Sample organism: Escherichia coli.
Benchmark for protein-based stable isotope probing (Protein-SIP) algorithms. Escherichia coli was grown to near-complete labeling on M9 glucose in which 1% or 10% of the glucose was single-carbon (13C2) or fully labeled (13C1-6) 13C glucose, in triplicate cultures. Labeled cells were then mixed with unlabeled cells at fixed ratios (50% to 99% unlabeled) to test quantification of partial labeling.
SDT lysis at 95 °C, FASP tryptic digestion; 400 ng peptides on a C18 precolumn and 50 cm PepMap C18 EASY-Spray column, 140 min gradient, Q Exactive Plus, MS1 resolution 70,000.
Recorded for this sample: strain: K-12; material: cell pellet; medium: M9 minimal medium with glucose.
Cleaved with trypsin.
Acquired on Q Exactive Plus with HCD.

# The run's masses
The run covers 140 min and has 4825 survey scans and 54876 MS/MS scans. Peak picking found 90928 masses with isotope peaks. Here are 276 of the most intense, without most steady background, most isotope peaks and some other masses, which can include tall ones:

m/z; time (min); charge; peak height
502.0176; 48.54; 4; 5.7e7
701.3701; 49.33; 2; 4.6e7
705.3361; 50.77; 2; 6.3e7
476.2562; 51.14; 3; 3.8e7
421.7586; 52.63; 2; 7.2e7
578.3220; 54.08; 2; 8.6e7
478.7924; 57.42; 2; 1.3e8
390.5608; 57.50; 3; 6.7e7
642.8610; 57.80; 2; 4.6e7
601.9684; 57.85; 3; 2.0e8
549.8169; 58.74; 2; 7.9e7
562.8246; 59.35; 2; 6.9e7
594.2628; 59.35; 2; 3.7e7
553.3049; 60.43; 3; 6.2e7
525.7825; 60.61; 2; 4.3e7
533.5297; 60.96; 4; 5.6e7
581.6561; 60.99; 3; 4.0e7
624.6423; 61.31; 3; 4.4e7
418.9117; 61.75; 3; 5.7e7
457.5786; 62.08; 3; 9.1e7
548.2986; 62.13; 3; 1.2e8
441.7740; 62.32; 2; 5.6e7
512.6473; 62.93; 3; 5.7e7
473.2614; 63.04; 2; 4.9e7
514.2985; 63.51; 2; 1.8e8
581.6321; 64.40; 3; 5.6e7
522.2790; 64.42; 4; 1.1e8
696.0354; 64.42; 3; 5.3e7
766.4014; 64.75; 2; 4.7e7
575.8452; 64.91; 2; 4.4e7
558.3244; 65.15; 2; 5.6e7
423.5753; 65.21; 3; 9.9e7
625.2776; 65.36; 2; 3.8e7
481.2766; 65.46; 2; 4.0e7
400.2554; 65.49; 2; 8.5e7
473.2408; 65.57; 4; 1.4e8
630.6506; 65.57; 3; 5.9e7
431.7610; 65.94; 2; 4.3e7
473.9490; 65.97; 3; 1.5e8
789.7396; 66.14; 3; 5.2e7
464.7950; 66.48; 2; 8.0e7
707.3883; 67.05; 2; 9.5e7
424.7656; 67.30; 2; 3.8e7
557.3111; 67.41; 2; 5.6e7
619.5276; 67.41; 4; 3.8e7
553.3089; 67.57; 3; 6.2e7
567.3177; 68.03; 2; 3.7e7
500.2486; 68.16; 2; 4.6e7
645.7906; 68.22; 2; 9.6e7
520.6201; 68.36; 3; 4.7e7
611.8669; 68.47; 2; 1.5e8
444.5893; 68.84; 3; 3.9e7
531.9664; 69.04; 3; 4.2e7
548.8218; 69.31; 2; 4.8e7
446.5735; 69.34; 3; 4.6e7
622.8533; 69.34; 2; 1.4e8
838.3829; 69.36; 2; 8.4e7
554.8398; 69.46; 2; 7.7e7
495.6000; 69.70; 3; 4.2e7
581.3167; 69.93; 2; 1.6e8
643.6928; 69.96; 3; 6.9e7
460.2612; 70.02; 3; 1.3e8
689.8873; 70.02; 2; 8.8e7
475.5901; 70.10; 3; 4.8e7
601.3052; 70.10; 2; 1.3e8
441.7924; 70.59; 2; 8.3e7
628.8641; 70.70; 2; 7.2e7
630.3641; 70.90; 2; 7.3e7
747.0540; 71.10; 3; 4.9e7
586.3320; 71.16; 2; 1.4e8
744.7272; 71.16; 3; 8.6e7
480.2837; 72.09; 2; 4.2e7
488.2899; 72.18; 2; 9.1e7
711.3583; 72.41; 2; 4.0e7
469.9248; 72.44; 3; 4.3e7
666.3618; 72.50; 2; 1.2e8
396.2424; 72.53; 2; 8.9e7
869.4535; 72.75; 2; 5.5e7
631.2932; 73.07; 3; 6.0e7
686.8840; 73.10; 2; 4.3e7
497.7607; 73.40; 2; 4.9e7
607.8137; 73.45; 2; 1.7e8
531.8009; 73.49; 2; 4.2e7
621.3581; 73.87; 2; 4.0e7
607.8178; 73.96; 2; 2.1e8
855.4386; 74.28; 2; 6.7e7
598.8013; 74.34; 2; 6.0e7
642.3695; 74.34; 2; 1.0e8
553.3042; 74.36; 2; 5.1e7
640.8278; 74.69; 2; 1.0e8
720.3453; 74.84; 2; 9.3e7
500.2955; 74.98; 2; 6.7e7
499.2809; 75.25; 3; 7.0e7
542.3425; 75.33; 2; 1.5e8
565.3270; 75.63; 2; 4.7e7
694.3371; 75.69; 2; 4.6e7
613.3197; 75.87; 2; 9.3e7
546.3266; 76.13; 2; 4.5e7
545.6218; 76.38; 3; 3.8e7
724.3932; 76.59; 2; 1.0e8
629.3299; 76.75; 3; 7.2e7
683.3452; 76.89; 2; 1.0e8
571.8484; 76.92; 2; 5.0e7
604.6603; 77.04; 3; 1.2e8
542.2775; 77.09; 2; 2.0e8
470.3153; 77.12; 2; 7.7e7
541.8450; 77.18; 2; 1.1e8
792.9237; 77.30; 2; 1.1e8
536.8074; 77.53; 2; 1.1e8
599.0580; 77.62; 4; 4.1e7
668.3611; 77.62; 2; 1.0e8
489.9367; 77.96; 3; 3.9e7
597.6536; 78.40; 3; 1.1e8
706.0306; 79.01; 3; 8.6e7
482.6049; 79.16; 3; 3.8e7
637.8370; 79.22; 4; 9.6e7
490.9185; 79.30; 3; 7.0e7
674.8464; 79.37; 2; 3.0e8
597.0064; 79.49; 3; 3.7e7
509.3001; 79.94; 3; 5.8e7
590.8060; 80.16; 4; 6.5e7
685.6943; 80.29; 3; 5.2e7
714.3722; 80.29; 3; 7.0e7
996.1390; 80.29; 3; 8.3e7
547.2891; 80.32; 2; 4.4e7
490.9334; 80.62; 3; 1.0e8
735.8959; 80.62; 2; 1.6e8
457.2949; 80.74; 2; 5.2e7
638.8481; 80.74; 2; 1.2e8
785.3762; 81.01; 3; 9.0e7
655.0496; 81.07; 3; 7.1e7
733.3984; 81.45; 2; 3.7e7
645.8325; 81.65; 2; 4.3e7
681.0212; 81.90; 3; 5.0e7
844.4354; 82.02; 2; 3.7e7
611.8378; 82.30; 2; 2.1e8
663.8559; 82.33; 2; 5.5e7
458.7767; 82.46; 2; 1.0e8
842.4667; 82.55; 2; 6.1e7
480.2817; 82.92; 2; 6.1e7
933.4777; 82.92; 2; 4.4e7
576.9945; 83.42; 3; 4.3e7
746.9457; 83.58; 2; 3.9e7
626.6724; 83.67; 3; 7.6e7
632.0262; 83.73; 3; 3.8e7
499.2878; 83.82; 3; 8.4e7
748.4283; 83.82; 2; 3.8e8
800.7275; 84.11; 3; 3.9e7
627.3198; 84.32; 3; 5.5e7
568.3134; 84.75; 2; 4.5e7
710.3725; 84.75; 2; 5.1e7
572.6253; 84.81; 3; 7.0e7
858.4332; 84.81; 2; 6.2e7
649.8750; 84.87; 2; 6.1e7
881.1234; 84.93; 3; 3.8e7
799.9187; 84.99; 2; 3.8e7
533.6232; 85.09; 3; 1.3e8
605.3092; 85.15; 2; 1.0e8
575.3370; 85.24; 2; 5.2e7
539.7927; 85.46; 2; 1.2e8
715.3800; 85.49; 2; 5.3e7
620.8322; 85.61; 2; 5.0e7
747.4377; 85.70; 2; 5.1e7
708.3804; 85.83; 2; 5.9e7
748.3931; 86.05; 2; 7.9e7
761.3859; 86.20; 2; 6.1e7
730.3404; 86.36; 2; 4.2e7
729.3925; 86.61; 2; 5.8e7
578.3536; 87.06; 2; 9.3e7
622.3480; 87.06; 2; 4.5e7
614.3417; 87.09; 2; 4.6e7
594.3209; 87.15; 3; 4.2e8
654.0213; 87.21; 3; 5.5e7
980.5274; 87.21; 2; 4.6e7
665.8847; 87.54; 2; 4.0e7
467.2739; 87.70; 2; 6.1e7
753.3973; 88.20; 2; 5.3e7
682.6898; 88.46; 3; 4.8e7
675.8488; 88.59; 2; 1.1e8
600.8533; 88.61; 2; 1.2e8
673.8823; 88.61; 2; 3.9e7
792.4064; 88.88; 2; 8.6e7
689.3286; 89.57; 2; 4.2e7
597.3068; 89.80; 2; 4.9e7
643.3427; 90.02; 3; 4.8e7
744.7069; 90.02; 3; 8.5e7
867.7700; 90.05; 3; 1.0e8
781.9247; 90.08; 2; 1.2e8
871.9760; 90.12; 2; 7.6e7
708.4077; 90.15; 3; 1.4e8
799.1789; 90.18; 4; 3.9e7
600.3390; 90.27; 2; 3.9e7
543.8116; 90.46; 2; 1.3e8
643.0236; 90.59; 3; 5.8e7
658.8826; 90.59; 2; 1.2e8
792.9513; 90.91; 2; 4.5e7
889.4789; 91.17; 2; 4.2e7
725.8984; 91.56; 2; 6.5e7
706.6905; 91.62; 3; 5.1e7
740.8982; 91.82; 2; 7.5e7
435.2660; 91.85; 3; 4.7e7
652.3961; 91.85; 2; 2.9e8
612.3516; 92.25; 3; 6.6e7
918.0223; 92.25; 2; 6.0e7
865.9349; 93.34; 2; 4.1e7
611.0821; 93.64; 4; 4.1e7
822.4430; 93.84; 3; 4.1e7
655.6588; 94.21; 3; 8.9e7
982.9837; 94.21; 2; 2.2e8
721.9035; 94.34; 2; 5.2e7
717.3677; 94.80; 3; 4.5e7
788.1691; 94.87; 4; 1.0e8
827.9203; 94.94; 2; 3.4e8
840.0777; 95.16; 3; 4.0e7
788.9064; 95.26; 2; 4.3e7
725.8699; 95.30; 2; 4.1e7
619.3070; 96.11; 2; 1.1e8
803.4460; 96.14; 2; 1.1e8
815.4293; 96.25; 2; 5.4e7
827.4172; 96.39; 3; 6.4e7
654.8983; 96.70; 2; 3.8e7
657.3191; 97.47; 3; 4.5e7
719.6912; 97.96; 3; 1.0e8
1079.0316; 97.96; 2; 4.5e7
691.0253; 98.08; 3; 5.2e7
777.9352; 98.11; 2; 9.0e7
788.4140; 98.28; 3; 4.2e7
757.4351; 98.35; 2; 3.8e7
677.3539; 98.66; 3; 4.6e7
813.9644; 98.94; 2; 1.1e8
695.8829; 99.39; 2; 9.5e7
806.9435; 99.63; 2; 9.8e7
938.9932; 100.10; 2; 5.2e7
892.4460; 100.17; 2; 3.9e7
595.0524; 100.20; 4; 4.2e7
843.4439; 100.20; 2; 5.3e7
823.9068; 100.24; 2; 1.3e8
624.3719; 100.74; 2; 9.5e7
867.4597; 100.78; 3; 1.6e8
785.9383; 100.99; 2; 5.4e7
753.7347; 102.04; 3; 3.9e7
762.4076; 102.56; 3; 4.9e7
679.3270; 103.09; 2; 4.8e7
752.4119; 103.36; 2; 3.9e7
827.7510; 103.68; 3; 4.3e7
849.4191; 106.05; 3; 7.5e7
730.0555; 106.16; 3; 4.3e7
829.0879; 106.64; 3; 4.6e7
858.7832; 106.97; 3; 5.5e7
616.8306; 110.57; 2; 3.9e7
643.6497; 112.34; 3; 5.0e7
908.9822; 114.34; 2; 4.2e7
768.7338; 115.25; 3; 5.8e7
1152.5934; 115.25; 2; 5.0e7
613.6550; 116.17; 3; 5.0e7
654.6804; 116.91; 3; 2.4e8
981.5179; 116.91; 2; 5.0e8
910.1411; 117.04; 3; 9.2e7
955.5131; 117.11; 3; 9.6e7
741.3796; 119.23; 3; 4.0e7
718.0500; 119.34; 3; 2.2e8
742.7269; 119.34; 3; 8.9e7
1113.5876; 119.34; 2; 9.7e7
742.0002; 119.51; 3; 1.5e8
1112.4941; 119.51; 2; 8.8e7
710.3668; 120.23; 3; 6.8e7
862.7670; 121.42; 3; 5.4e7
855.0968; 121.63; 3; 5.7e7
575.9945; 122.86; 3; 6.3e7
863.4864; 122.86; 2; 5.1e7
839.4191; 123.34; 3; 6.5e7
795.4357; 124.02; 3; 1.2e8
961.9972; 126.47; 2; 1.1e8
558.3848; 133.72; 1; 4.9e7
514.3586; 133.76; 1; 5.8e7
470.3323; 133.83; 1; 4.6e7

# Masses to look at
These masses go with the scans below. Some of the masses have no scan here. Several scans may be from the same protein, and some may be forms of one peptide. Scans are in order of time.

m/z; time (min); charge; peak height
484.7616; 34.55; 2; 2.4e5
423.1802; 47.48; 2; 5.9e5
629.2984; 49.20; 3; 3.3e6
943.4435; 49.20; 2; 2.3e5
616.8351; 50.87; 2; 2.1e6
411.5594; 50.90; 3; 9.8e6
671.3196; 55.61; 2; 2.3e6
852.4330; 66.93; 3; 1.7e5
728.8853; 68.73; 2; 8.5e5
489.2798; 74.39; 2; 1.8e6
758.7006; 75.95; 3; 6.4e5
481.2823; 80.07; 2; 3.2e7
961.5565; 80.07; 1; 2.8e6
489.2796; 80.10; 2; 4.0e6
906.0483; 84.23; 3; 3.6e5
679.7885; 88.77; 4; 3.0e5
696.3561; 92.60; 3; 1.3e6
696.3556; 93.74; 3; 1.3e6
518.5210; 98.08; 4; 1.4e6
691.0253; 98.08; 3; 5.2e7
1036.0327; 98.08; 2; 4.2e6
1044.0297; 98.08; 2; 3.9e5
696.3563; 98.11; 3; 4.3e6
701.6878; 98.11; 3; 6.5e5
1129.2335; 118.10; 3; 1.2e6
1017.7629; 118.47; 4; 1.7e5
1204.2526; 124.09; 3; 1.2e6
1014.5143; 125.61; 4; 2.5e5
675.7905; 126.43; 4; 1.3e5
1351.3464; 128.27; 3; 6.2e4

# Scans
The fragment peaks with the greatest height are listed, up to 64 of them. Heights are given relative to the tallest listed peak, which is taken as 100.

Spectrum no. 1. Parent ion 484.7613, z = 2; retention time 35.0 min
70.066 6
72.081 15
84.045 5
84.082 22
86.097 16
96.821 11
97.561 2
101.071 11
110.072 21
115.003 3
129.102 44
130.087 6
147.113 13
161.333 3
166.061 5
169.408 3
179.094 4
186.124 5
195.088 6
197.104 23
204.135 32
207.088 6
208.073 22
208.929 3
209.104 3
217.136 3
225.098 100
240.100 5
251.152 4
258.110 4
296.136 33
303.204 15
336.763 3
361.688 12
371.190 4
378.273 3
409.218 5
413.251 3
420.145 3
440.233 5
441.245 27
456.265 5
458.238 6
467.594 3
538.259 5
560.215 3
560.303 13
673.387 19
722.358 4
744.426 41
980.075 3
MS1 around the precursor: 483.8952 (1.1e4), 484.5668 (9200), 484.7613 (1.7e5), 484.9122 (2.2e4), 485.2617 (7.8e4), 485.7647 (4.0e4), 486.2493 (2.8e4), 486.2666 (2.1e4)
Labelled peaks:
225.098  b2+
129.102  y1-H2O+
744.426  y7+
296.136  b3+
204.135  y2+
441.245  y8++
197.104  a2+
84.082  Imm-K-NH3
110.072  Imm-H
673.387  y6+
86.097  Imm-L/I
72.081  Imm-V
303.204  y3+
560.303  y5+
147.113  y1+
101.071  Imm-Q
207.088  b2-H2O+
130.087  y1-NH3+
409.218  b4+
84.045  Imm-E-H2O
240.100  internal EQ-H2O
538.259  b5+
186.124  y2-H2O+
258.110  internal EQ
371.190  internal IEQ
413.251  y4-H2O+
209.104  internal HA
Shortlist:
- SHAIEQVGK - near certain
Protein: Ketol-acid reductoisomerase (NADP(+)) (ilvC, P05793)

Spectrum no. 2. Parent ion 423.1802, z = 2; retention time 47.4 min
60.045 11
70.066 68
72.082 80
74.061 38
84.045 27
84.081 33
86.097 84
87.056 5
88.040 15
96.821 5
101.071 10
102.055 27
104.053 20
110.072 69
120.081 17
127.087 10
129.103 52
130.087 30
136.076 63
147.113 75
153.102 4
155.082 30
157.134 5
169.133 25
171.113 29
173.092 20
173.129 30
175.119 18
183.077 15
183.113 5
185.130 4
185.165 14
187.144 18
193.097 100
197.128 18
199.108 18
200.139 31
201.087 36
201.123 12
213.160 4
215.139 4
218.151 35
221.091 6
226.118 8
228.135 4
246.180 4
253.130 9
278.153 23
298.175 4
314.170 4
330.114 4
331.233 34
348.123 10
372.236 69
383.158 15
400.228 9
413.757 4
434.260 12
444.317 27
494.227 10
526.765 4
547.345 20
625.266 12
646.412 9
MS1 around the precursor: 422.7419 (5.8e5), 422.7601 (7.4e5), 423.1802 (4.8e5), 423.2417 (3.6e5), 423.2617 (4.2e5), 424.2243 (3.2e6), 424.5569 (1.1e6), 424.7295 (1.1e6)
Labelled peaks:
193.097  a2+
147.113  y1+
136.076  Imm-Y
129.103  y1-H2O+
74.061  Imm-T
84.081  Imm-K-NH3
130.087  y1-NH3+
278.153  y2+
104.053  Imm-M
88.040  Imm-D
625.266  y5+
494.227  y4+
348.123  internal MTD
221.091  b2+
330.114  internal MTD-H2O
Shortlist:
- GYMTDMK - very likely
Protein: Ketol-acid reductoisomerase (NADP(+)) (ilvC, P05793)
Further peaks fit a co-eluting peptide: TPVLTSVK/2 at m/z 422.76, with b2+ 199.108, y2+ 246.180, b3+ 298.175, y4+ 434.260, y5+ 547.345, y6+ 646.412

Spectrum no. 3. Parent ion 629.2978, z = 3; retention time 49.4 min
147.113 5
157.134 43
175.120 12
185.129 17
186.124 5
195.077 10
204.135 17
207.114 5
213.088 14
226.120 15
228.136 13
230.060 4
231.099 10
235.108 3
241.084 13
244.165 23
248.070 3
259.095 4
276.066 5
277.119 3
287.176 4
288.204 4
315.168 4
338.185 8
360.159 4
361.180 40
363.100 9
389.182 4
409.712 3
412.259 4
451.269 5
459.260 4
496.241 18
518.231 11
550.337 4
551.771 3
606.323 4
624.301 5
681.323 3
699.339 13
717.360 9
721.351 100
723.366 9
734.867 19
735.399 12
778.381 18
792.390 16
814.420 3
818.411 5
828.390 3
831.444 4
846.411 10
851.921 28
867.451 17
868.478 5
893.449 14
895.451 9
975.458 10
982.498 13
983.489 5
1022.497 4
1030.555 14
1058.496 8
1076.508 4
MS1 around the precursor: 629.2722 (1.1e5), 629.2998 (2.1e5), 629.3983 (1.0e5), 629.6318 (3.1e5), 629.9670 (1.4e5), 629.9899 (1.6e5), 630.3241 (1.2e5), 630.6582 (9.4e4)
Labelled peaks:
721.351  y6+
361.180  y6++
496.241  y4+
204.135  y2+
792.390  y7+
241.084  b2-H2O+
699.339  b7-H2O+
231.099  a2+
186.124  y2-H2O+
147.113  y1+
624.301  y5+
259.095  b2+
389.182  internal PQY
315.168  y3-H2O+
Shortlist:
- EETGKTAFETAPQYEGK - near certain
Protein: Ketol-acid reductoisomerase (NADP(+)) (ilvC, P05793)

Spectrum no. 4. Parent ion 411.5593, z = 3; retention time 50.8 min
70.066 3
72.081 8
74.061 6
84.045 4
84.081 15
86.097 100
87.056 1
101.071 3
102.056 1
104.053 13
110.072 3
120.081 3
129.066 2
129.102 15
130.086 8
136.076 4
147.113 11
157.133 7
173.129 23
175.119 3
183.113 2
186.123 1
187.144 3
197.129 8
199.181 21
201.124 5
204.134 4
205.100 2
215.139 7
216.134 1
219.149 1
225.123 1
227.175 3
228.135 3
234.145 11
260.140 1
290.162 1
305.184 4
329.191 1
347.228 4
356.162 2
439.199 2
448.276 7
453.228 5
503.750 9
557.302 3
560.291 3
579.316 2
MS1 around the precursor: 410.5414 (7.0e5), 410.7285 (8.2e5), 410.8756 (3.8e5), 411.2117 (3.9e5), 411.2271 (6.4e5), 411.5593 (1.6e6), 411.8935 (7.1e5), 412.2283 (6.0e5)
Labelled peaks:
86.097  Imm-L/I
199.181  a2+
129.102  y1-H2O+
84.081  Imm-K-NH3
147.113  y1+
503.750  y8++
130.086  y1-NH3+
197.129  internal LT-H2O
215.139  internal LT
74.061  y1++
453.228  y7++
204.134  y2+
84.045  Imm-E-H2O
305.184  y3+
560.291  y9++
187.144  internal LT-CO
227.175  b2+
102.056  Imm-E
186.123  y2-H2O+
Shortlist:
- LLTWREETGK - near certain
Protein: Ketol-acid reductoisomerase (NADP(+)) (ilvC, P05793)

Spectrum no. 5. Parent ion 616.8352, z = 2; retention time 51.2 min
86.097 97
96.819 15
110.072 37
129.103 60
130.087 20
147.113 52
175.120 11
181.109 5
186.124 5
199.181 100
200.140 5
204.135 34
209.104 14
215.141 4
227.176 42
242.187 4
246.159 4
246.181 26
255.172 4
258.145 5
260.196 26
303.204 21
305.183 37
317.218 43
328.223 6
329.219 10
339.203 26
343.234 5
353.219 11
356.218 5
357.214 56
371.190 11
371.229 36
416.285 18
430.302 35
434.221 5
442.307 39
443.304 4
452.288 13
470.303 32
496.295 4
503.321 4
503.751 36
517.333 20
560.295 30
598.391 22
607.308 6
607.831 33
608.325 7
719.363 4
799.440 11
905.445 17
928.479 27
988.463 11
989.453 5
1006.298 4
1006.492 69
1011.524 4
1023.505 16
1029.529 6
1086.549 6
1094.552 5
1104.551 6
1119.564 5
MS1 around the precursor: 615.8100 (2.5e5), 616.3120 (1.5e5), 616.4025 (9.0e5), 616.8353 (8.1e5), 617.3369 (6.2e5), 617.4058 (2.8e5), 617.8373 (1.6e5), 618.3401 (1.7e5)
Same neutral mass as scan 4, in a different charge state and at about the same time. Recurring here: scan 4's b2+, y1+, y2+, y3+, y8++ and y9++.
Labelled peaks:
199.181  a2+
86.097  Imm-L/I
1006.492  y8+
129.103  y1-H2O+
147.113  y1+
227.176  b2+
305.183  y3+
503.751  y8++
204.135  y2+
607.831  prec-H2O++
560.295  y9++
928.479  b7+
130.087  y1-NH3+
905.445  y7+
799.440  b6+
608.325  prec-NH3++
1029.529  b8+
1086.549  b9+
328.223  b3+
186.124  y2-H2O+
989.453  y8-NH3+
1119.564  y9+
434.221  y4+
1011.524  b8-H2O+
719.363  y6+
215.141  internal LT
496.295  b4-H2O+
Shortlist:
- LLTWREETGK - near certain
Protein: Ketol-acid reductoisomerase (NADP(+)) (ilvC, P05793)

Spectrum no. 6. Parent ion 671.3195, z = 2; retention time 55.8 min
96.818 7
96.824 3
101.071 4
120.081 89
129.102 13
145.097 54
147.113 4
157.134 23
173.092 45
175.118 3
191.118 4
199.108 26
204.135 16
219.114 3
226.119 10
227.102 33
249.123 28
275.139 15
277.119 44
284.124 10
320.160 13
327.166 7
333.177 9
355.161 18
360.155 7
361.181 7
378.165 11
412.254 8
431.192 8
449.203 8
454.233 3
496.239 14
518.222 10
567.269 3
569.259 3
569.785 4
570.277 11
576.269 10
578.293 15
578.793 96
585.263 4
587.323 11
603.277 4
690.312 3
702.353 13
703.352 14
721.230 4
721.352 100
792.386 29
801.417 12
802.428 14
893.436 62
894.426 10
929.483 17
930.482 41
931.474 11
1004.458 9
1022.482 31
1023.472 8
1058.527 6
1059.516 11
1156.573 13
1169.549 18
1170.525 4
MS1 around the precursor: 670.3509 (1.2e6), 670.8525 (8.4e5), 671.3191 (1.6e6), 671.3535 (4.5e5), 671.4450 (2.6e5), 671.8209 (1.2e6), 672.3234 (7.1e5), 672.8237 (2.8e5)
Compared with scan 3, this peptide measures about 544.25 Da lighter. Shared peaks include that scan's y1+, y2+, y4+, y6+, y6++ and y7+.
Labelled peaks:
721.352  y6+
120.081  Imm-F
893.436  y8+
145.097  a2+
173.092  b2+
277.119  internal FE
1022.482  y9+
792.386  y7+
249.123  internal FE-CO
1169.549  y10+
204.135  y2+
496.239  y4+
320.160  b3+
129.102  y1-H2O+
378.165  internal FET
226.119  internal PQ
576.269  y10-H2O++
518.222  internal PQYE
333.177  y3+
449.203  b4+
431.192  b4-H2O+
361.181  y6++
360.155  internal FET-H2O
191.118  internal AF-CO
147.113  y1+
101.071  Imm-Q
603.277  b6-H2O+
219.114  internal AF
Shortlist:
- TAFETAPQYEGK - near certain
Protein: Ketol-acid reductoisomerase (NADP(+)) (ilvC, P05793)
Further peaks fit a co-eluting peptide: AIPEGAVDNGQLR/2 at m/z 670.35, with y1+ 175.118, y5+ 587.323, y6+ 702.353, y7+ 801.417, y9+ 929.483, y10+ 1058.527

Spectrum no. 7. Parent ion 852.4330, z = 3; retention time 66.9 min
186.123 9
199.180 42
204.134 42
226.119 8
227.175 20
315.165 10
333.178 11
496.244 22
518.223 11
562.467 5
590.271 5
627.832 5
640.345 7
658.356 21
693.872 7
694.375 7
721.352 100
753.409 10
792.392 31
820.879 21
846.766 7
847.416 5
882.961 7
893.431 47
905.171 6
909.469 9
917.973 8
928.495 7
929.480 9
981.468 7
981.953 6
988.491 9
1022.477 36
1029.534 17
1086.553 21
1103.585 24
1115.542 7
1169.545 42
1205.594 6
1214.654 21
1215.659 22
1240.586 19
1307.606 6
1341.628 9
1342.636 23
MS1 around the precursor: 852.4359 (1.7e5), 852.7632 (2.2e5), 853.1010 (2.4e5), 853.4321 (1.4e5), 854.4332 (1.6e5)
Compared with scan 3, this peptide measures about 669.41 Da heavier. Shared peaks include scan 3's y2+, y4+, y6+ and y7+. Shifted by that mass: that scan's b2+ to 928.495 (b7+ here).
Labelled peaks:
721.352  y6+
893.431  y8+
1169.545  y10+
199.180  a2+
204.134  y2+
1022.477  y9+
792.392  y7+
496.244  y4+
1215.659  b10+ isotope
1214.654  b10+
658.356  b11++
1086.553  b9+
227.175  b2+
1240.586  y11+
1029.534  b8+
518.223  internal PQYE
333.178  y3+
315.165  y3-H2O+
186.123  y2-H2O+
1341.628  y12+
909.469  b16-NH3++
917.973  b16++
226.119  internal PQ
694.375  b12++ isotope
928.495  b7+
846.766  prec-NH3+++
693.872  b12++
Shortlist:
- LLTWREETGKTAFETAPQYEGK - near certain
Protein: Ketol-acid reductoisomerase (NADP(+)) (ilvC, P05793)

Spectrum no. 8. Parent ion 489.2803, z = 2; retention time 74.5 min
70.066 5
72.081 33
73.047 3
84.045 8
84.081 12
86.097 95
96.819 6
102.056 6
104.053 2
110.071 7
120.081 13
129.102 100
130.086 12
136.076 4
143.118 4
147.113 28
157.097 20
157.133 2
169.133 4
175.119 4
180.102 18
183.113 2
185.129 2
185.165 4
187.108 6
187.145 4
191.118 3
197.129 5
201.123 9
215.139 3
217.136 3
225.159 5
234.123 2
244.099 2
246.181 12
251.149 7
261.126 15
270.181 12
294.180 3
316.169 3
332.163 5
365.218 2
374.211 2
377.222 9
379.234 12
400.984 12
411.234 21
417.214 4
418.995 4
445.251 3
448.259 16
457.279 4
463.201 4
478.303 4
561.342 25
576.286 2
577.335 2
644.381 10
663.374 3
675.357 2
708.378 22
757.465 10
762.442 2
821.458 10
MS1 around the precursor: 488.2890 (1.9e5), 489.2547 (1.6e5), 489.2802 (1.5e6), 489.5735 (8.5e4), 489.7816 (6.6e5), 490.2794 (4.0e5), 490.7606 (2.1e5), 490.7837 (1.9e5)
Labelled peaks:
129.102  a2+
86.097  Imm-L/I
72.081  Imm-V
147.113  y1+
561.342  y5+
708.378  y6+
411.234  y7++
157.097  b2+
448.259  y4+
261.126  internal LM(ox)
270.181  b3+
379.234  y7-CH4SO++
84.081  Imm-K-NH3
130.086  y1-NH3+
246.181  y2+
821.458  y7+
644.381  y6-CH4SO+
757.465  y7-CH4SO+
377.222  y3+
332.163  internal M(ox)IA
457.279  prec-CH4SO++
417.214  b4+
463.201  internal M(ox)IAM
316.169  internal IAM
374.211  internal LM(ox)I
185.129  internal IA
104.053  Imm-M
157.133  internal IA-CO
Shortlist:
- GVLM(ox)IAMVK - near certain
Protein: Ketol-acid reductoisomerase (NADP(+)) (ilvC, P05793)

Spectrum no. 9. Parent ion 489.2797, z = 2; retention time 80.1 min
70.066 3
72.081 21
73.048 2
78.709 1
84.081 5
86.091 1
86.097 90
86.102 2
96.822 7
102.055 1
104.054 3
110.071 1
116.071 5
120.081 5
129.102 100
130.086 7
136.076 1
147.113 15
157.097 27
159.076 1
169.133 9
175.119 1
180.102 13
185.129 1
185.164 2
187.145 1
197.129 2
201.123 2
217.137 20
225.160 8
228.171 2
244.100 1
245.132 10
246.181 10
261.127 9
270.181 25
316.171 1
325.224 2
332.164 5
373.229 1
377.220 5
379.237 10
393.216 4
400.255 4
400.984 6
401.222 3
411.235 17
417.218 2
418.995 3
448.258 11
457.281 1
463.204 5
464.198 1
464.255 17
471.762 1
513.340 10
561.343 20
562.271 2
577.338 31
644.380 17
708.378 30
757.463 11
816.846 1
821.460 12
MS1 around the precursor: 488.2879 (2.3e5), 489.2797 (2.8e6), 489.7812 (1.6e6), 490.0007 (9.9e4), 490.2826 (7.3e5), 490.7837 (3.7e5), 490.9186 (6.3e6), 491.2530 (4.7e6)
The same precursor as scan 8, but 6 min later. The peaks in common include scan 8's y1+, y2+, y3+, y4+, y5+, y6+, y7+ and y7++.
Labelled peaks:
129.102  a2+
86.097  Imm-L/I
708.378  y6+
157.097  b2+
270.181  b3+
72.081  Imm-V
561.343  y5+
644.380  y6-CH4SO+
411.235  y7++
147.113  y1+
821.460  y7+
757.463  y7-CH4SO+
448.258  y4+
379.237  y7-CH4SO++
246.181  y2+
261.127  internal LM(ox)
130.086  y1-NH3+
332.164  internal M(ox)IA
377.220  y3+
463.204  internal M(ox)IAM
84.081  Imm-K-NH3
104.054  Imm-M
228.171  y2-H2O+
417.218  b4+
457.281  prec-CH4SO++
185.129  internal IA
316.171  internal IAM
Shortlist:
- GVLM(ox)IAMVK - likely
- GVLMIAM(ox)VK - long shot
Same sequence; the site is what is uncertain.
Protein: Ketol-acid reductoisomerase (NADP(+)) (ilvC, P05793)

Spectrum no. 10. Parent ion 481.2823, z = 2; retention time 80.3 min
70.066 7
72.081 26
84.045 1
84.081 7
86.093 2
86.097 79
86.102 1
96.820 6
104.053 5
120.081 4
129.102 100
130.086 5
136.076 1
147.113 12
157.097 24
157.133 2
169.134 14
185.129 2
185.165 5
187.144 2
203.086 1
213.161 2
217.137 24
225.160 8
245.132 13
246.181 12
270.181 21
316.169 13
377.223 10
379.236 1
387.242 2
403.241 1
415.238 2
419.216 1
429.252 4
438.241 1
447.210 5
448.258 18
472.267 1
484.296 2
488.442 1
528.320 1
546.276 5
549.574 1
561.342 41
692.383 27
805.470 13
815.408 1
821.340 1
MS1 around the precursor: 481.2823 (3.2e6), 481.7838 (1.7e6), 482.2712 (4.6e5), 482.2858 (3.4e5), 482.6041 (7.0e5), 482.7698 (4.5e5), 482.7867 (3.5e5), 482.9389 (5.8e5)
Against scan 8, the neutral mass is about 16.00 Da lighter. The peaks in common include scan 8's b2+, b3+, y1+, y2+, y3+, y4+ and y5+. Shifted by that mass, divided by the ion's charge: scan 8's y6+ to 692.383, y7+ to 805.470, y7++ to 403.241.
Labelled peaks:
129.102  a2+
86.097  Imm-L/I
561.342  y5+
692.383  y6+
72.081  Imm-V
217.137  internal LM-CO
157.097  b2+
270.181  b3+
448.258  y4+
805.470  y7+
245.132  internal LM
316.169  internal MIA
246.181  y2+
147.113  y1+
377.223  y3+
84.081  Imm-K-NH3
185.165  internal VL-CO
130.086  y1-NH3+
104.053  Imm-M
447.210  internal MIAM
429.252  internal LMIA
415.238  internal IAMV
213.161  internal VL
185.129  internal IA
157.133  internal IA-CO
403.241  y7++
203.086  internal AM
Shortlist:
- GVLMIAMVK - near certain
Protein: Ketol-acid reductoisomerase (NADP(+)) (ilvC, P05793)

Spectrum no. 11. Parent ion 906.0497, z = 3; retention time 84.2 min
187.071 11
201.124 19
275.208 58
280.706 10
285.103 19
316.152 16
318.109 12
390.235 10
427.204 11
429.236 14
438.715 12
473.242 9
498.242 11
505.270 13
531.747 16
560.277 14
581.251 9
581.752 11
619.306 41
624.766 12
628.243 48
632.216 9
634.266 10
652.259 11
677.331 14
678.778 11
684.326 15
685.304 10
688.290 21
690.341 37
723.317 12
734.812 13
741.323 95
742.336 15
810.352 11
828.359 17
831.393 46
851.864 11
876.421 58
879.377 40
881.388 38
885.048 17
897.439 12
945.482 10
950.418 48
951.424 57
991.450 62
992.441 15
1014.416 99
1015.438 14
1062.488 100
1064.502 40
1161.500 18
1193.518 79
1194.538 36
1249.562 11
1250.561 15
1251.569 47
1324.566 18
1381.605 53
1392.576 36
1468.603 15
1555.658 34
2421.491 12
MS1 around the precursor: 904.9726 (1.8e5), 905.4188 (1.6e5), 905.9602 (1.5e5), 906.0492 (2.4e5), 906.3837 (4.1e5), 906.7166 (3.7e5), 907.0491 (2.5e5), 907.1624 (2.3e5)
Labelled peaks:
1062.488  y9+
1014.416  b9+
741.323  b6+
1193.518  y10+
991.450  y8+
275.208  y2+
876.421  y7+
1381.605  y12+
628.243  b5+
619.306  y5+
690.341  y6+
1392.576  b13+
1555.658  y14+
285.103  b2+
1324.566  y11+
1161.500  b10+
828.359  b7+
531.747  y9++
1468.603  y13+
677.331  b6-CH4SO+
505.270  y4+
734.812  y13++
438.715  y7++
624.766  b11++
723.317  b6-H2O+
851.864  y15++
187.071  internal GE
581.752  b10++ isotope
810.352  b7-H2O+
390.235  y3+
581.251  b10++
Shortlist:
- HM(ox)DDIISGEFSSGMMADWANDDKK - near certain
Protein: Ketol-acid reductoisomerase (NADP(+)) (ilvC, P05793)
Further peaks fit a co-eluting peptide: VTDIMGEIASASDEQSR/2 at m/z 904.92, with b2+ 201.124, b3+ 316.152, b4+ 429.236, b5+ 560.277, y8+ 879.377, y9+ 950.418, y12+ 1249.562

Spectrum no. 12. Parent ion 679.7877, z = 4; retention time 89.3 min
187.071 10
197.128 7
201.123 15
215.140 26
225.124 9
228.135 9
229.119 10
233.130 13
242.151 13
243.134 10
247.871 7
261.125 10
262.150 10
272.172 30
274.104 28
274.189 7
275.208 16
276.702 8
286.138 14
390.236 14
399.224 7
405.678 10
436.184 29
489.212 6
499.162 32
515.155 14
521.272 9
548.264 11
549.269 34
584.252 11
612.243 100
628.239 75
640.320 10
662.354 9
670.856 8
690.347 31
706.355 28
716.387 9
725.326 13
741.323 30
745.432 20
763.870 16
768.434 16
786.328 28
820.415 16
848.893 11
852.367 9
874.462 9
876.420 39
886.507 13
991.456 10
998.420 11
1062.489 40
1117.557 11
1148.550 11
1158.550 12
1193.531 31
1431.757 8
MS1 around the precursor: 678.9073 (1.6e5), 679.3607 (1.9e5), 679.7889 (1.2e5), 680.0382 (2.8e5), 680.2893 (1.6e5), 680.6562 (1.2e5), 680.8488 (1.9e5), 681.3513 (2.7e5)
The same neutral mass as scan 11, at another charge, but 5 min later. A modification may sit on another residue here, which would move the fragments between the two sites. The peaks in common include scan 11's y2+, y3+, y6+, y7+, y8+, y9+ and y10+.
Labelled peaks:
612.243  b5+
1062.489  y9+
876.420  y7+
499.162  b4+
690.347  y6+
1193.531  y10+
274.104  internal SGE
786.328  y14++
275.208  y2+
390.236  y3+
725.326  b6+
998.420  b9+
584.252  a5+
991.456  y8+
Shortlist:
- HMDDIISGEFSSGM(ox)MADWANDDKK - very likely
- HMDDIISGEFSSGMM(ox)ADWANDDKK - long shot
Same sequence; the site is what is uncertain.
Protein: Ketol-acid reductoisomerase (NADP(+)) (ilvC, P05793)

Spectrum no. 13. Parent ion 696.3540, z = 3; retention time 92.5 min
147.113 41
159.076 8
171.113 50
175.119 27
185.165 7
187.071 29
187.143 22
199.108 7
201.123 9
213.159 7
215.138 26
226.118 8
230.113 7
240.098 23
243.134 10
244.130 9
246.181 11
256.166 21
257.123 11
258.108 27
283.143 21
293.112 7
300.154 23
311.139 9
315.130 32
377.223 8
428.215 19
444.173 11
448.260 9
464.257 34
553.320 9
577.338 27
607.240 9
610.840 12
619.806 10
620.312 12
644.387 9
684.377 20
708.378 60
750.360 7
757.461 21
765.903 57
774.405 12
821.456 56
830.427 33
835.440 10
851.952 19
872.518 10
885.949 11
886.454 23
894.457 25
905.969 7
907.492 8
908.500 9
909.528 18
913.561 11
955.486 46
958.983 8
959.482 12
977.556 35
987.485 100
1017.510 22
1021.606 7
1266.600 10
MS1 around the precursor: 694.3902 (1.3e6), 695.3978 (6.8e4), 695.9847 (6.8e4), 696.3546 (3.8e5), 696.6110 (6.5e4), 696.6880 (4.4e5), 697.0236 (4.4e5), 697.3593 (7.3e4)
Relative to scan 8, the neutral mass is about 1109.49 Da heavier. The peaks in common include that scan's y1+, y2+, y6+ and y7+. Moved by the same mass: scan 8's b2+ to 1266.600 (b11+ here).
Labelled peaks:
987.485  y17++
708.378  y6+
765.903  y13++
821.456  y7+
171.113  b2+
955.486  y17-CH4SO++
147.113  y1+
977.556  y9+
464.257  y4+
830.427  y14++
315.130  internal GEQ
187.071  internal GE
258.108  internal EQ
577.338  y5+
894.457  y15++
240.098  internal EQ-H2O
886.454  y15-NH3++ isotope
300.154  b3+
283.143  internal YF-CO
757.461  y7-CH4SO+
684.377  y12++
428.215  b4+
610.840  y11++
959.482  y16++ isotope
444.173  internal GEQE
246.181  y2+
885.949  y15-NH3++
1266.600  b11+
244.130  internal DK
553.320  y10++
311.139  internal YF
958.983  y16++
159.076  internal GE-CO
293.112  internal EY
213.159  internal VL
185.165  internal VL-CO
230.113  internal EQ-CO
Shortlist:
- IGEQEYFDKGVLMIAM(ox)VK - very likely
- IGEQEYFDKGVLM(ox)IAMVK - long shot
Same sequence; the site is what is uncertain.
Protein: Ketol-acid reductoisomerase (NADP(+)) (ilvC, P05793)

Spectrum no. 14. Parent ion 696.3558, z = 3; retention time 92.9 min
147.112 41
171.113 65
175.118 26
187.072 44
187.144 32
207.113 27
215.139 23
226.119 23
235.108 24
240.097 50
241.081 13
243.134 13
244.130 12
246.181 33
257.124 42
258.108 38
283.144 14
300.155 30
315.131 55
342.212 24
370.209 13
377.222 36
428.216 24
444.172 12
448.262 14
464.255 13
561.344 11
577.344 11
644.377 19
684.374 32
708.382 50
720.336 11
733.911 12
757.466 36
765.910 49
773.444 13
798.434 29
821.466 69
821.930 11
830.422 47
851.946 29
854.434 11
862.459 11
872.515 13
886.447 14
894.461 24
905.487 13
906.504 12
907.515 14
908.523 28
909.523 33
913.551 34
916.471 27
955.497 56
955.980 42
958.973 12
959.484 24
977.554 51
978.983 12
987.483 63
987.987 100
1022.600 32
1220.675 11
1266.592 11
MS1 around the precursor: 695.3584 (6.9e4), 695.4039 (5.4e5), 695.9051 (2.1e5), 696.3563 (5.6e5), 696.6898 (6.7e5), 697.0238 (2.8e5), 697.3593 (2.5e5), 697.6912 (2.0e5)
Same precursor as scan 13 and at about the same time. A modification may sit on another residue here, which would move the fragments between the two sites. The peaks in common include that scan's y7+, y9+, y12++, y13++, y14++, y15++, y16++ and y17++.
Labelled peaks:
987.987  y17++ isotope
821.466  y7+
171.113  b2+
987.483  y17++
955.497  y17-CH4SO++
315.131  internal GEQ
977.554  y9+
708.382  y6+
765.910  y13++
830.422  y14++
147.112  y1+
757.466  y7-CH4SO+
377.222  y3+
913.551  y9-CH4SO+
246.181  y2+
684.374  y12++
300.155  b3+
798.434  y14-CH4SO++
428.216  b4+
894.461  y15++
644.377  y6-CH4SO+
448.262  y4+
978.983  y17-NH3++
733.911  y13-CH4SO++
444.172  internal GEQE
958.973  y16++
821.930  y14-NH3++
862.459  y15-CH4SO++
561.344  y5+
1220.675  y11+
1266.592  b11+
Shortlist:
- IGEQEYFDKGVLM(ox)IAMVK - very likely
Protein: Ketol-acid reductoisomerase (NADP(+)) (ilvC, P05793)

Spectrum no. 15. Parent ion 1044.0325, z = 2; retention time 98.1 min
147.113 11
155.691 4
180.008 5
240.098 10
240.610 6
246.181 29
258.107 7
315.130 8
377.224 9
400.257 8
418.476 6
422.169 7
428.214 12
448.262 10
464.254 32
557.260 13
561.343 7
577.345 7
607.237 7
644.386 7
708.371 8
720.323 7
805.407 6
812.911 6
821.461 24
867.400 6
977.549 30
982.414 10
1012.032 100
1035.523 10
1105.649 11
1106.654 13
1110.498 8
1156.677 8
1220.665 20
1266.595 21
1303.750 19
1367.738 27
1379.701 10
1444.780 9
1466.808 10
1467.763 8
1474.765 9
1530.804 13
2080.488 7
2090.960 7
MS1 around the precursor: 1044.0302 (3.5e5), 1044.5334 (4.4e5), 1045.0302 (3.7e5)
Same neutral mass as scan 14, at another charge, but 5 min later. The peaks in common include that scan's y2+, y3+, y4+, y5+, y6+, y7+, y9+ and y11+.
Labelled peaks:
1012.032  prec-CH4SO++
977.549  y9+
246.181  y2+
1367.738  y12+
821.461  y7+
1266.595  b11+
1220.665  y11+
1303.750  y12-CH4SO+
1106.654  y10+ isotope
557.260  b5+
1530.804  y13+
428.214  b4+
147.113  y1+
1105.649  y10+
448.262  y4+
982.414  b8+
240.098  internal EQ-H2O
1379.701  b12+
1035.523  prec-NH3++
1466.808  y13-CH4SO+
377.224  y3+
315.130  internal GEQ
1156.677  y11-CH4SO+
708.371  y6+
1110.498  b9+
720.323  b6+
258.107  internal EQ
561.343  y5+
867.400  b7+
Shortlist:
- IGEQEYFDKGVLM(ox)IAMVK - very likely
- IGEQEYFDKGVLMIAM(ox)VK - long shot
Same sequence; the site is what is uncertain.
Protein: Ketol-acid reductoisomerase (NADP(+)) (ilvC, P05793)

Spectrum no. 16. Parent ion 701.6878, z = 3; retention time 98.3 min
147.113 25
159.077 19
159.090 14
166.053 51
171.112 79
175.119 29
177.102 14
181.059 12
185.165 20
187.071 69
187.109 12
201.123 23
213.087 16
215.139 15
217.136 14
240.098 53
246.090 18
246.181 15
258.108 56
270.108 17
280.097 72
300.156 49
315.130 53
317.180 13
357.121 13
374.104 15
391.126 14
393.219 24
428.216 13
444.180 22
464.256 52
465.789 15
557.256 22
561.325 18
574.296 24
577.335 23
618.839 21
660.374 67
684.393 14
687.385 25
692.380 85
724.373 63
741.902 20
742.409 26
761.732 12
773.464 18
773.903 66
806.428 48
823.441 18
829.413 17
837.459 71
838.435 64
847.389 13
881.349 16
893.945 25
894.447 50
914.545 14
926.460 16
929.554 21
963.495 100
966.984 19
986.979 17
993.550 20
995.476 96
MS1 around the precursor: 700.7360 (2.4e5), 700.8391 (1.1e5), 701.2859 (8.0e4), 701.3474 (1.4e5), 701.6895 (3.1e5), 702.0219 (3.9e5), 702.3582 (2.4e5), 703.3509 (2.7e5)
Relative to scan 15, the neutral mass is about 15.99 Da heavier. Shared peaks include that scan's b4+, b5+, y1+ and y2+. Shifted by that mass: scan 15's y3+ to 393.219, y4+ to 464.256, y5+ to 577.335, y6+ to 724.373, y7+ to 837.459.
Labelled peaks:
963.495  y17-CH4SO++
995.476  y17++
692.380  y12++
171.112  b2+
837.459  y7+
187.071  internal GE
660.374  y6-CH4SO+
773.903  y13++
838.435  y14++
724.373  y6+
258.108  internal EQ
240.098  internal EQ-H2O
315.130  internal GEQ
464.256  y4+
894.447  y15-NH3++ isotope
300.156  b3+
806.428  y14-CH4SO++
742.409  y13-CH4SO++ isotope
893.945  y15-NH3++
147.113  y1+
393.219  y3+
577.335  y5+
557.256  b5+
929.554  y9-CH4SO+
618.839  y11++
741.902  y13-CH4SO++
993.550  y9+
159.077  internal GE-CO
966.984  y16++
561.325  y10++
773.464  y7-CH4SO+
829.413  y14-H2O++
986.979  y17-NH3++
246.181  y2+
428.216  b4+
Shortlist:
- IGEQEYFDKGVLM(ox)IAM(ox)VK - near certain
Protein: Ketol-acid reductoisomerase (NADP(+)) (ilvC, P05793)

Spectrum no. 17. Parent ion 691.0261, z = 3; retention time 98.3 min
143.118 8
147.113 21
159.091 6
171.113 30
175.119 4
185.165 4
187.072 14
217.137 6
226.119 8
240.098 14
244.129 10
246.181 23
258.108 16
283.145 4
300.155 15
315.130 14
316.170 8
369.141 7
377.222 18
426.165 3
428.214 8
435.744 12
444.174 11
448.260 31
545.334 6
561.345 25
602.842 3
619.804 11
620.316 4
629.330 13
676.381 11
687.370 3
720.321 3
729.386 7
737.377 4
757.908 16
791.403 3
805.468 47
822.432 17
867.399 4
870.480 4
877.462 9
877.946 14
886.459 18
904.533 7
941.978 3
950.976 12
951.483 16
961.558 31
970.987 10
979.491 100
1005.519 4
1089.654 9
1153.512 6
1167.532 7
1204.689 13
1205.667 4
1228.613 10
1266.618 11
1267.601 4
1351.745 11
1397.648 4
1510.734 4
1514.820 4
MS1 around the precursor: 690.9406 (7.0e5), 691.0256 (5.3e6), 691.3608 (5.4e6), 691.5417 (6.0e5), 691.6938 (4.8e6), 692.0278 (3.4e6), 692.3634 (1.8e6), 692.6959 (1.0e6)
Relative to scan 13, the neutral mass is about 15.98 Da lighter. Recurring here: scan 13's b2+, b3+, b4+, b11+, y1+ and y2+. Moved by the same mass, divided by the ion's charge: that scan's y5+ to 561.345, y7+ to 805.468, y9+ to 961.558, y10++ to 545.334, y11++ to 602.842.
Labelled peaks:
979.491  y17++
805.468  y7+
448.260  y4+
961.558  y9+
171.113  b2+
561.345  y5+
246.181  y2+
147.113  y1+
377.222  y3+
886.459  y15++
822.432  y14++
951.483  y16++ isotope
258.108  internal EQ
757.908  y13++
300.155  b3+
877.946  y15-NH3++
240.098  internal EQ-H2O
315.130  internal GEQ
187.072  internal GE
1204.689  y11+
950.976  y16++
676.381  y12++
1266.618  b11+
444.174  internal GEQE
1351.745  y12+
244.129  internal DK
970.987  y17-NH3++
1089.654  y10+
877.462  y15-H2O++
143.118  a2+
316.170  internal MIA
428.214  b4+
904.533  y8+
1167.532  b10+
545.334  y10++
1514.820  y13+
1510.734  b13+
867.399  b7+
426.165  internal YFD
720.321  b6+
602.842  y11++
941.978  y16-H2O++
Shortlist:
- IGEQEYFDKGVLMIAMVK - near certain
Protein: Ketol-acid reductoisomerase (NADP(+)) (ilvC, P05793)

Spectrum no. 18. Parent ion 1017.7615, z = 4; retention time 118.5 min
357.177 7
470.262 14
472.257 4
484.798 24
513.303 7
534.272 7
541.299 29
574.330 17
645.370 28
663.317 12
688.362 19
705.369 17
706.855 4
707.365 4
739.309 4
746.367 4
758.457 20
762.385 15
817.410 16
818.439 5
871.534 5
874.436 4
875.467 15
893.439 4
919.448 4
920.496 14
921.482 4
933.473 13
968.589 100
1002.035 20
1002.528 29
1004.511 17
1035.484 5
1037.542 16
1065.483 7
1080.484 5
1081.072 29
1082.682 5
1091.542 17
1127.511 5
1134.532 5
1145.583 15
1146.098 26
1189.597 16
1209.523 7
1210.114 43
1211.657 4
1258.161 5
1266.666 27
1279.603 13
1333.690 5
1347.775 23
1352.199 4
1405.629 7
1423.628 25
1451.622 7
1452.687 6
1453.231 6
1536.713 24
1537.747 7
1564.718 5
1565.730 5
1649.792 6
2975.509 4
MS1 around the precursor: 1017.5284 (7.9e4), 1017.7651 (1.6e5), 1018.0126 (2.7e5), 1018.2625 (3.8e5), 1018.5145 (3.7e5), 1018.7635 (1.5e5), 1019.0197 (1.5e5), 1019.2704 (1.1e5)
Labelled peaks:
968.589  y9+
1210.114  y21++
1002.528  y17++ isotope
1081.072  y19++
541.299  b6+
645.370  y6+
1266.666  y22++
1423.628  b14+
484.798  y9++
1536.713  b15+
1347.775  y12+
1002.035  y17++
758.457  y7+
688.362  b7+
574.330  y5+
1037.542  y18++
817.410  b8+
1145.583  y20++
920.496  y16++
470.262  b5+
1279.603  b12+
357.177  b4+
513.303  a6+
1405.629  b14-H2O+
1065.483  b10+
1649.792  b16+
871.534  y8+
1258.161  y22-NH3++
Shortlist:
- AGVELAFETM(ox)VDSGIIEESAYYESLHELPLIANTIAR - near certain
Protein: Ketol-acid reductoisomerase (NADP(+)) (ilvC, P05793)

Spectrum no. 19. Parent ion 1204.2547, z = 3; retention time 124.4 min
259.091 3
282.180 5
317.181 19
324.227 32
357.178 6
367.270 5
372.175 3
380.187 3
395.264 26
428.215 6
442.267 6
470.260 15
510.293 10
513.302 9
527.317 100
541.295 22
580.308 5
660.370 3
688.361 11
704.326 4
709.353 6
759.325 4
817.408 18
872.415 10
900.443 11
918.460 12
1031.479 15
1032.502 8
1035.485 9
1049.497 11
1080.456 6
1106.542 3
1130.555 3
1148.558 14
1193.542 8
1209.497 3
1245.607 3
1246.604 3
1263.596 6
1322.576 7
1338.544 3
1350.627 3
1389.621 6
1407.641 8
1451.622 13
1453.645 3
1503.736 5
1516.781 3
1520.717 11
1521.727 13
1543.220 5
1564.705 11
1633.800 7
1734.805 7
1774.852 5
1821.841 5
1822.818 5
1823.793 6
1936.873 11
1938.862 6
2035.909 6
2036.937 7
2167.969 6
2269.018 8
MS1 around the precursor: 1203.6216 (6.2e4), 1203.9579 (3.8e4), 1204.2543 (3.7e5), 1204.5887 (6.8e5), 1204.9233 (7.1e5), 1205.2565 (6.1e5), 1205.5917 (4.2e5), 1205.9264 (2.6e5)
Relative to scan 18, the neutral mass is about 457.27 Da lighter. Shared peaks include scan 18's b4+, b5+, b6+, b7+ and b8+.
Labelled peaks:
527.317  y5+
324.227  internal LPL
395.264  internal PLIA
541.295  b6+
317.181  y3+
817.408  b8+
1031.479  b10-H2O+
470.260  b5+
1148.558  b11+
1521.727  b15+ isotope
918.460  b9+
688.361  b7+
1520.717  b15+
1049.497  b10+
900.443  b9-H2O+
510.293  y9++
513.302  a6+
1407.641  b14+
1633.800  b16+
357.178  b4+
1263.596  b12+
1389.621  b14-H2O+
442.267  a5+
1350.627  b13+
660.370  a7+
372.175  internal IEE
1246.604  b12-H2O+ isotope
1245.607  b12-H2O+
259.091  internal EE
1130.555  b11-H2O+
Shortlist:
- AGVELAFETMVDSGIIEESAYYESLHELPLIAN - near certain
Protein: Ketol-acid reductoisomerase (NADP(+)) (ilvC, P05793)

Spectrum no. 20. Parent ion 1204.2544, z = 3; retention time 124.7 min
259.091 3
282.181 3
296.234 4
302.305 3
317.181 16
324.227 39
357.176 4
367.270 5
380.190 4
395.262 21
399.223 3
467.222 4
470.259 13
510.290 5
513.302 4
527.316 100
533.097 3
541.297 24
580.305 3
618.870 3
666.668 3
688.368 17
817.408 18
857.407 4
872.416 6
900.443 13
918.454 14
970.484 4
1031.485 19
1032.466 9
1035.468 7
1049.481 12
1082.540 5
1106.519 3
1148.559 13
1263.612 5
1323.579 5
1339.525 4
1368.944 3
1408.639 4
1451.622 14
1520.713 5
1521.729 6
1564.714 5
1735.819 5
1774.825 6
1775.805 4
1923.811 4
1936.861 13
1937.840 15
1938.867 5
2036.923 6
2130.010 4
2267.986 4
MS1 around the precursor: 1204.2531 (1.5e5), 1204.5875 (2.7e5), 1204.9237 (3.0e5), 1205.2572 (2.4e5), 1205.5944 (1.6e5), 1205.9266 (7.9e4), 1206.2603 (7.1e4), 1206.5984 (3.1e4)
The same precursor as scan 19 and at about the same time. Shared peaks include that scan's b8+, b9+, b10+, b11+, b15+, y3+, y5+ and y9++.
Labelled peaks:
527.316  y5+
324.227  internal LPL
541.297  b6+
395.262  internal PLIA
1031.485  b10-H2O+
817.408  b8+
688.368  b7+
317.181  y3+
918.454  b9+
1148.559  b11+
900.443  b9-H2O+
470.259  b5+
1049.481  b10+
510.290  y9++
1520.713  b15+
467.222  internal ESLH
380.190  internal LHE
357.176  b4+
513.302  a6+
399.223  internal GVEL
259.091  internal EE
Shortlist:
- AGVELAFETMVDSGIIEESAYYESLHELPLIAN - very likely
Protein: Ketol-acid reductoisomerase (NADP(+)) (ilvC, P05793)

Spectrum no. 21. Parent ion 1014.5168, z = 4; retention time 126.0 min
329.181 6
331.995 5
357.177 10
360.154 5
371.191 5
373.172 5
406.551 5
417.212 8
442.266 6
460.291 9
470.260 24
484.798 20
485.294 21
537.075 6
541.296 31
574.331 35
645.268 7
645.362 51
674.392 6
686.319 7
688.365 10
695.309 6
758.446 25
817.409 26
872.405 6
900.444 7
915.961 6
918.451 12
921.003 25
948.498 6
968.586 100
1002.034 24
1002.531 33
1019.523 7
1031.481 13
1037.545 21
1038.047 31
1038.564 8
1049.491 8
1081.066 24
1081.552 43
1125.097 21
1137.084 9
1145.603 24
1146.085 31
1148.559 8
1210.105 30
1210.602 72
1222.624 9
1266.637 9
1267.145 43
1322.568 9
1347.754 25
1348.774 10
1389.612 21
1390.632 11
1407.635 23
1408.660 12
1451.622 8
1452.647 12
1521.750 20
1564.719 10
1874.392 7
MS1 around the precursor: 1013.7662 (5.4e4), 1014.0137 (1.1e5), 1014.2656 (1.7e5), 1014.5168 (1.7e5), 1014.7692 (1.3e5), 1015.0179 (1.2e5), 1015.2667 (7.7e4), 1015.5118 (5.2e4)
Labelled peaks:
968.586  y9+
1210.602  y21++ isotope
645.362  y6+
1267.145  y22++ isotope
574.331  y5+
1002.531  y17++ isotope
541.296  b6+
1038.047  y18++ isotope
1210.105  y21++
817.409  b8+
758.446  y7+
1347.754  y12+
1081.066  y19++
470.260  b5+
1145.603  y20++
1002.034  y17++
1407.635  b14+
1037.545  y18++
1389.612  b14-H2O+
484.798  y9++
1031.481  b10-H2O+
918.451  b9+
357.177  b4+
688.365  b7+
1266.637  y22++
460.291  y4+
1137.084  y20-NH3++
1148.559  b11+
1049.491  b10+
900.444  b9-H2O+
442.266  a5+
329.181  a4+
674.392  y12++
373.172  internal DSGI
Shortlist:
- AGVELAFETMVDSGIIEESAYYESLHELPLIANTIAR isolated at M+3 - near certain
Protein: Ketol-acid reductoisomerase (NADP(+)) (ilvC, P05793)

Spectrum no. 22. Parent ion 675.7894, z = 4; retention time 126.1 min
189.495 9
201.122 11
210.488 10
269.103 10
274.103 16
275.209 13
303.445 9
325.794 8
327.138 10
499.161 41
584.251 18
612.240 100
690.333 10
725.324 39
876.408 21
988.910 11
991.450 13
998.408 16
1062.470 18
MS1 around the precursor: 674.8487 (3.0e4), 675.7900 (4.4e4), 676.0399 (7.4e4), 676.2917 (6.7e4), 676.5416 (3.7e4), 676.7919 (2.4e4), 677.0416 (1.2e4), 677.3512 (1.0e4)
Compared with scan 12, this peptide measures about 15.99 Da lighter. The peaks in common include scan 12's b5+, b6+, b9+, y2+, y6+, y7+, y8+ and y9+.
Labelled peaks:
612.240  b5+
499.161  b4+
725.324  b6+
876.408  y7+
1062.470  y9+
998.408  b9+
274.103  internal SGE
275.209  y2+
991.450  y8+
201.122  internal IS
690.333  y6+
269.103  b2+
Shortlist:
- HMDDIISGEFSSGMMADWANDDKK - very likely
Protein: Ketol-acid reductoisomerase (NADP(+)) (ilvC, P05793)

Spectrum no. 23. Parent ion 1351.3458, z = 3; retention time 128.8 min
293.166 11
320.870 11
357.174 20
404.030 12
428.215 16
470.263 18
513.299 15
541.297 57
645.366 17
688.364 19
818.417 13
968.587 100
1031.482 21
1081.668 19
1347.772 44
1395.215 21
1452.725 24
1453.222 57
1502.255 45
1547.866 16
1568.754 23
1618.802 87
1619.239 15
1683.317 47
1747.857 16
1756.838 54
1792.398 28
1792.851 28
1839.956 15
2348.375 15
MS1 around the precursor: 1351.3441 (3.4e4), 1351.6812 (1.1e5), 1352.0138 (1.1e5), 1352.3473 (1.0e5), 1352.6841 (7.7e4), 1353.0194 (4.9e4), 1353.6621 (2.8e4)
Relative to scan 18, the neutral mass is about 16.00 Da lighter. Shared peaks include that scan's b4+, b5+, b6+, b7+, y6+, y9+ and y12+.
Labelled peaks:
968.587  y9+
1453.222  y26++ isotope
541.297  b6+
1502.255  y27++
1347.772  y12+
1452.725  y26++
1395.215  y25++
1031.482  b10-H2O+
357.174  b4+
688.364  b7+
1081.668  y10+
470.263  b5+
645.366  y6+
1747.857  y31-NH3++
1547.866  y14+
513.299  a6+
Shortlist:
- AGVELAFETMVDSGIIEESAYYESLHELPLIANTIAR - very likely
Protein: Ketol-acid reductoisomerase (NADP(+)) (ilvC, P05793)

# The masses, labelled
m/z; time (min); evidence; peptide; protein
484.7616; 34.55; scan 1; SHAIEQVGK; ilvC
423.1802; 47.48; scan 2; GYMTDMK; ilvC
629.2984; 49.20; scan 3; EETGKTAFETAPQYEGK; ilvC
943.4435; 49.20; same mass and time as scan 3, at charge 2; EETGKTAFETAPQYEGK; ilvC
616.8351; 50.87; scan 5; LLTWREETGK; ilvC
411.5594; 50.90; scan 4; LLTWREETGK; ilvC
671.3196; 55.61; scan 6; TAFETAPQYEGK; ilvC
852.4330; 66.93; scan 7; LLTWREETGKTAFETAPQYEGK; ilvC
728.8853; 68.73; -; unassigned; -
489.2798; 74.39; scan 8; GVLM(ox)IAMVK; ilvC
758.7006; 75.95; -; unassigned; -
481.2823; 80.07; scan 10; GVLMIAMVK; ilvC
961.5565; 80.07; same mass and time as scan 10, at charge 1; GVLMIAMVK; ilvC
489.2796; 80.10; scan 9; GVLM(ox)IAMVK (site uncertain); ilvC
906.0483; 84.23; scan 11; HM(ox)DDIISGEFSSGMMADWANDDKK; ilvC
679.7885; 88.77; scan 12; HMDDIISGEFSSGM(ox)MADWANDDKK (site uncertain); ilvC
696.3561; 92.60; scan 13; IGEQEYFDKGVLMIAM(ox)VK (site uncertain); ilvC
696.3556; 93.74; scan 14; IGEQEYFDKGVLM(ox)IAMVK; ilvC
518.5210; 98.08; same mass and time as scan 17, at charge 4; IGEQEYFDKGVLMIAMVK; ilvC
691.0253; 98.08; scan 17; IGEQEYFDKGVLMIAMVK; ilvC
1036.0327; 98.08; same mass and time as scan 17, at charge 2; IGEQEYFDKGVLMIAMVK; ilvC
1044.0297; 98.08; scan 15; IGEQEYFDKGVLM(ox)IAMVK (site uncertain); ilvC
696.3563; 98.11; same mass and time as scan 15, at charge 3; IGEQEYFDKGVLM(ox)IAMVK (site uncertain); ilvC
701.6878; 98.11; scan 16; IGEQEYFDKGVLM(ox)IAM(ox)VK; ilvC
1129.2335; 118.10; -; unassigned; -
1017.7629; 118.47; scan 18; AGVELAFETM(ox)VDSGIIEESAYYESLHELPLIANTIAR; ilvC
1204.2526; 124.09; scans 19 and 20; AGVELAFETMVDSGIIEESAYYESLHELPLIAN; ilvC
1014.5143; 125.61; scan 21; AGVELAFETMVDSGIIEESAYYESLHELPLIANTIAR isolated at M+3; ilvC
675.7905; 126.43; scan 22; HMDDIISGEFSSGMMADWANDDKK; ilvC
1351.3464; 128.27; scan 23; AGVELAFETMVDSGIIEESAYYESLHELPLIANTIAR; ilvC

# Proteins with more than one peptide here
- Scans 1, 2, 3, 4, 5, 6, 7, 8, 9, 10, 11, 12, 13, 14, 15, 16, 17, 18, 19, 20, 21, 22 and 23: 11 peptides of Ketol-acid reductoisomerase (NADP(+)) (ilvC, P05793). These scans cover residues 303-403, 467-475 and 479-485 of its 491 residues.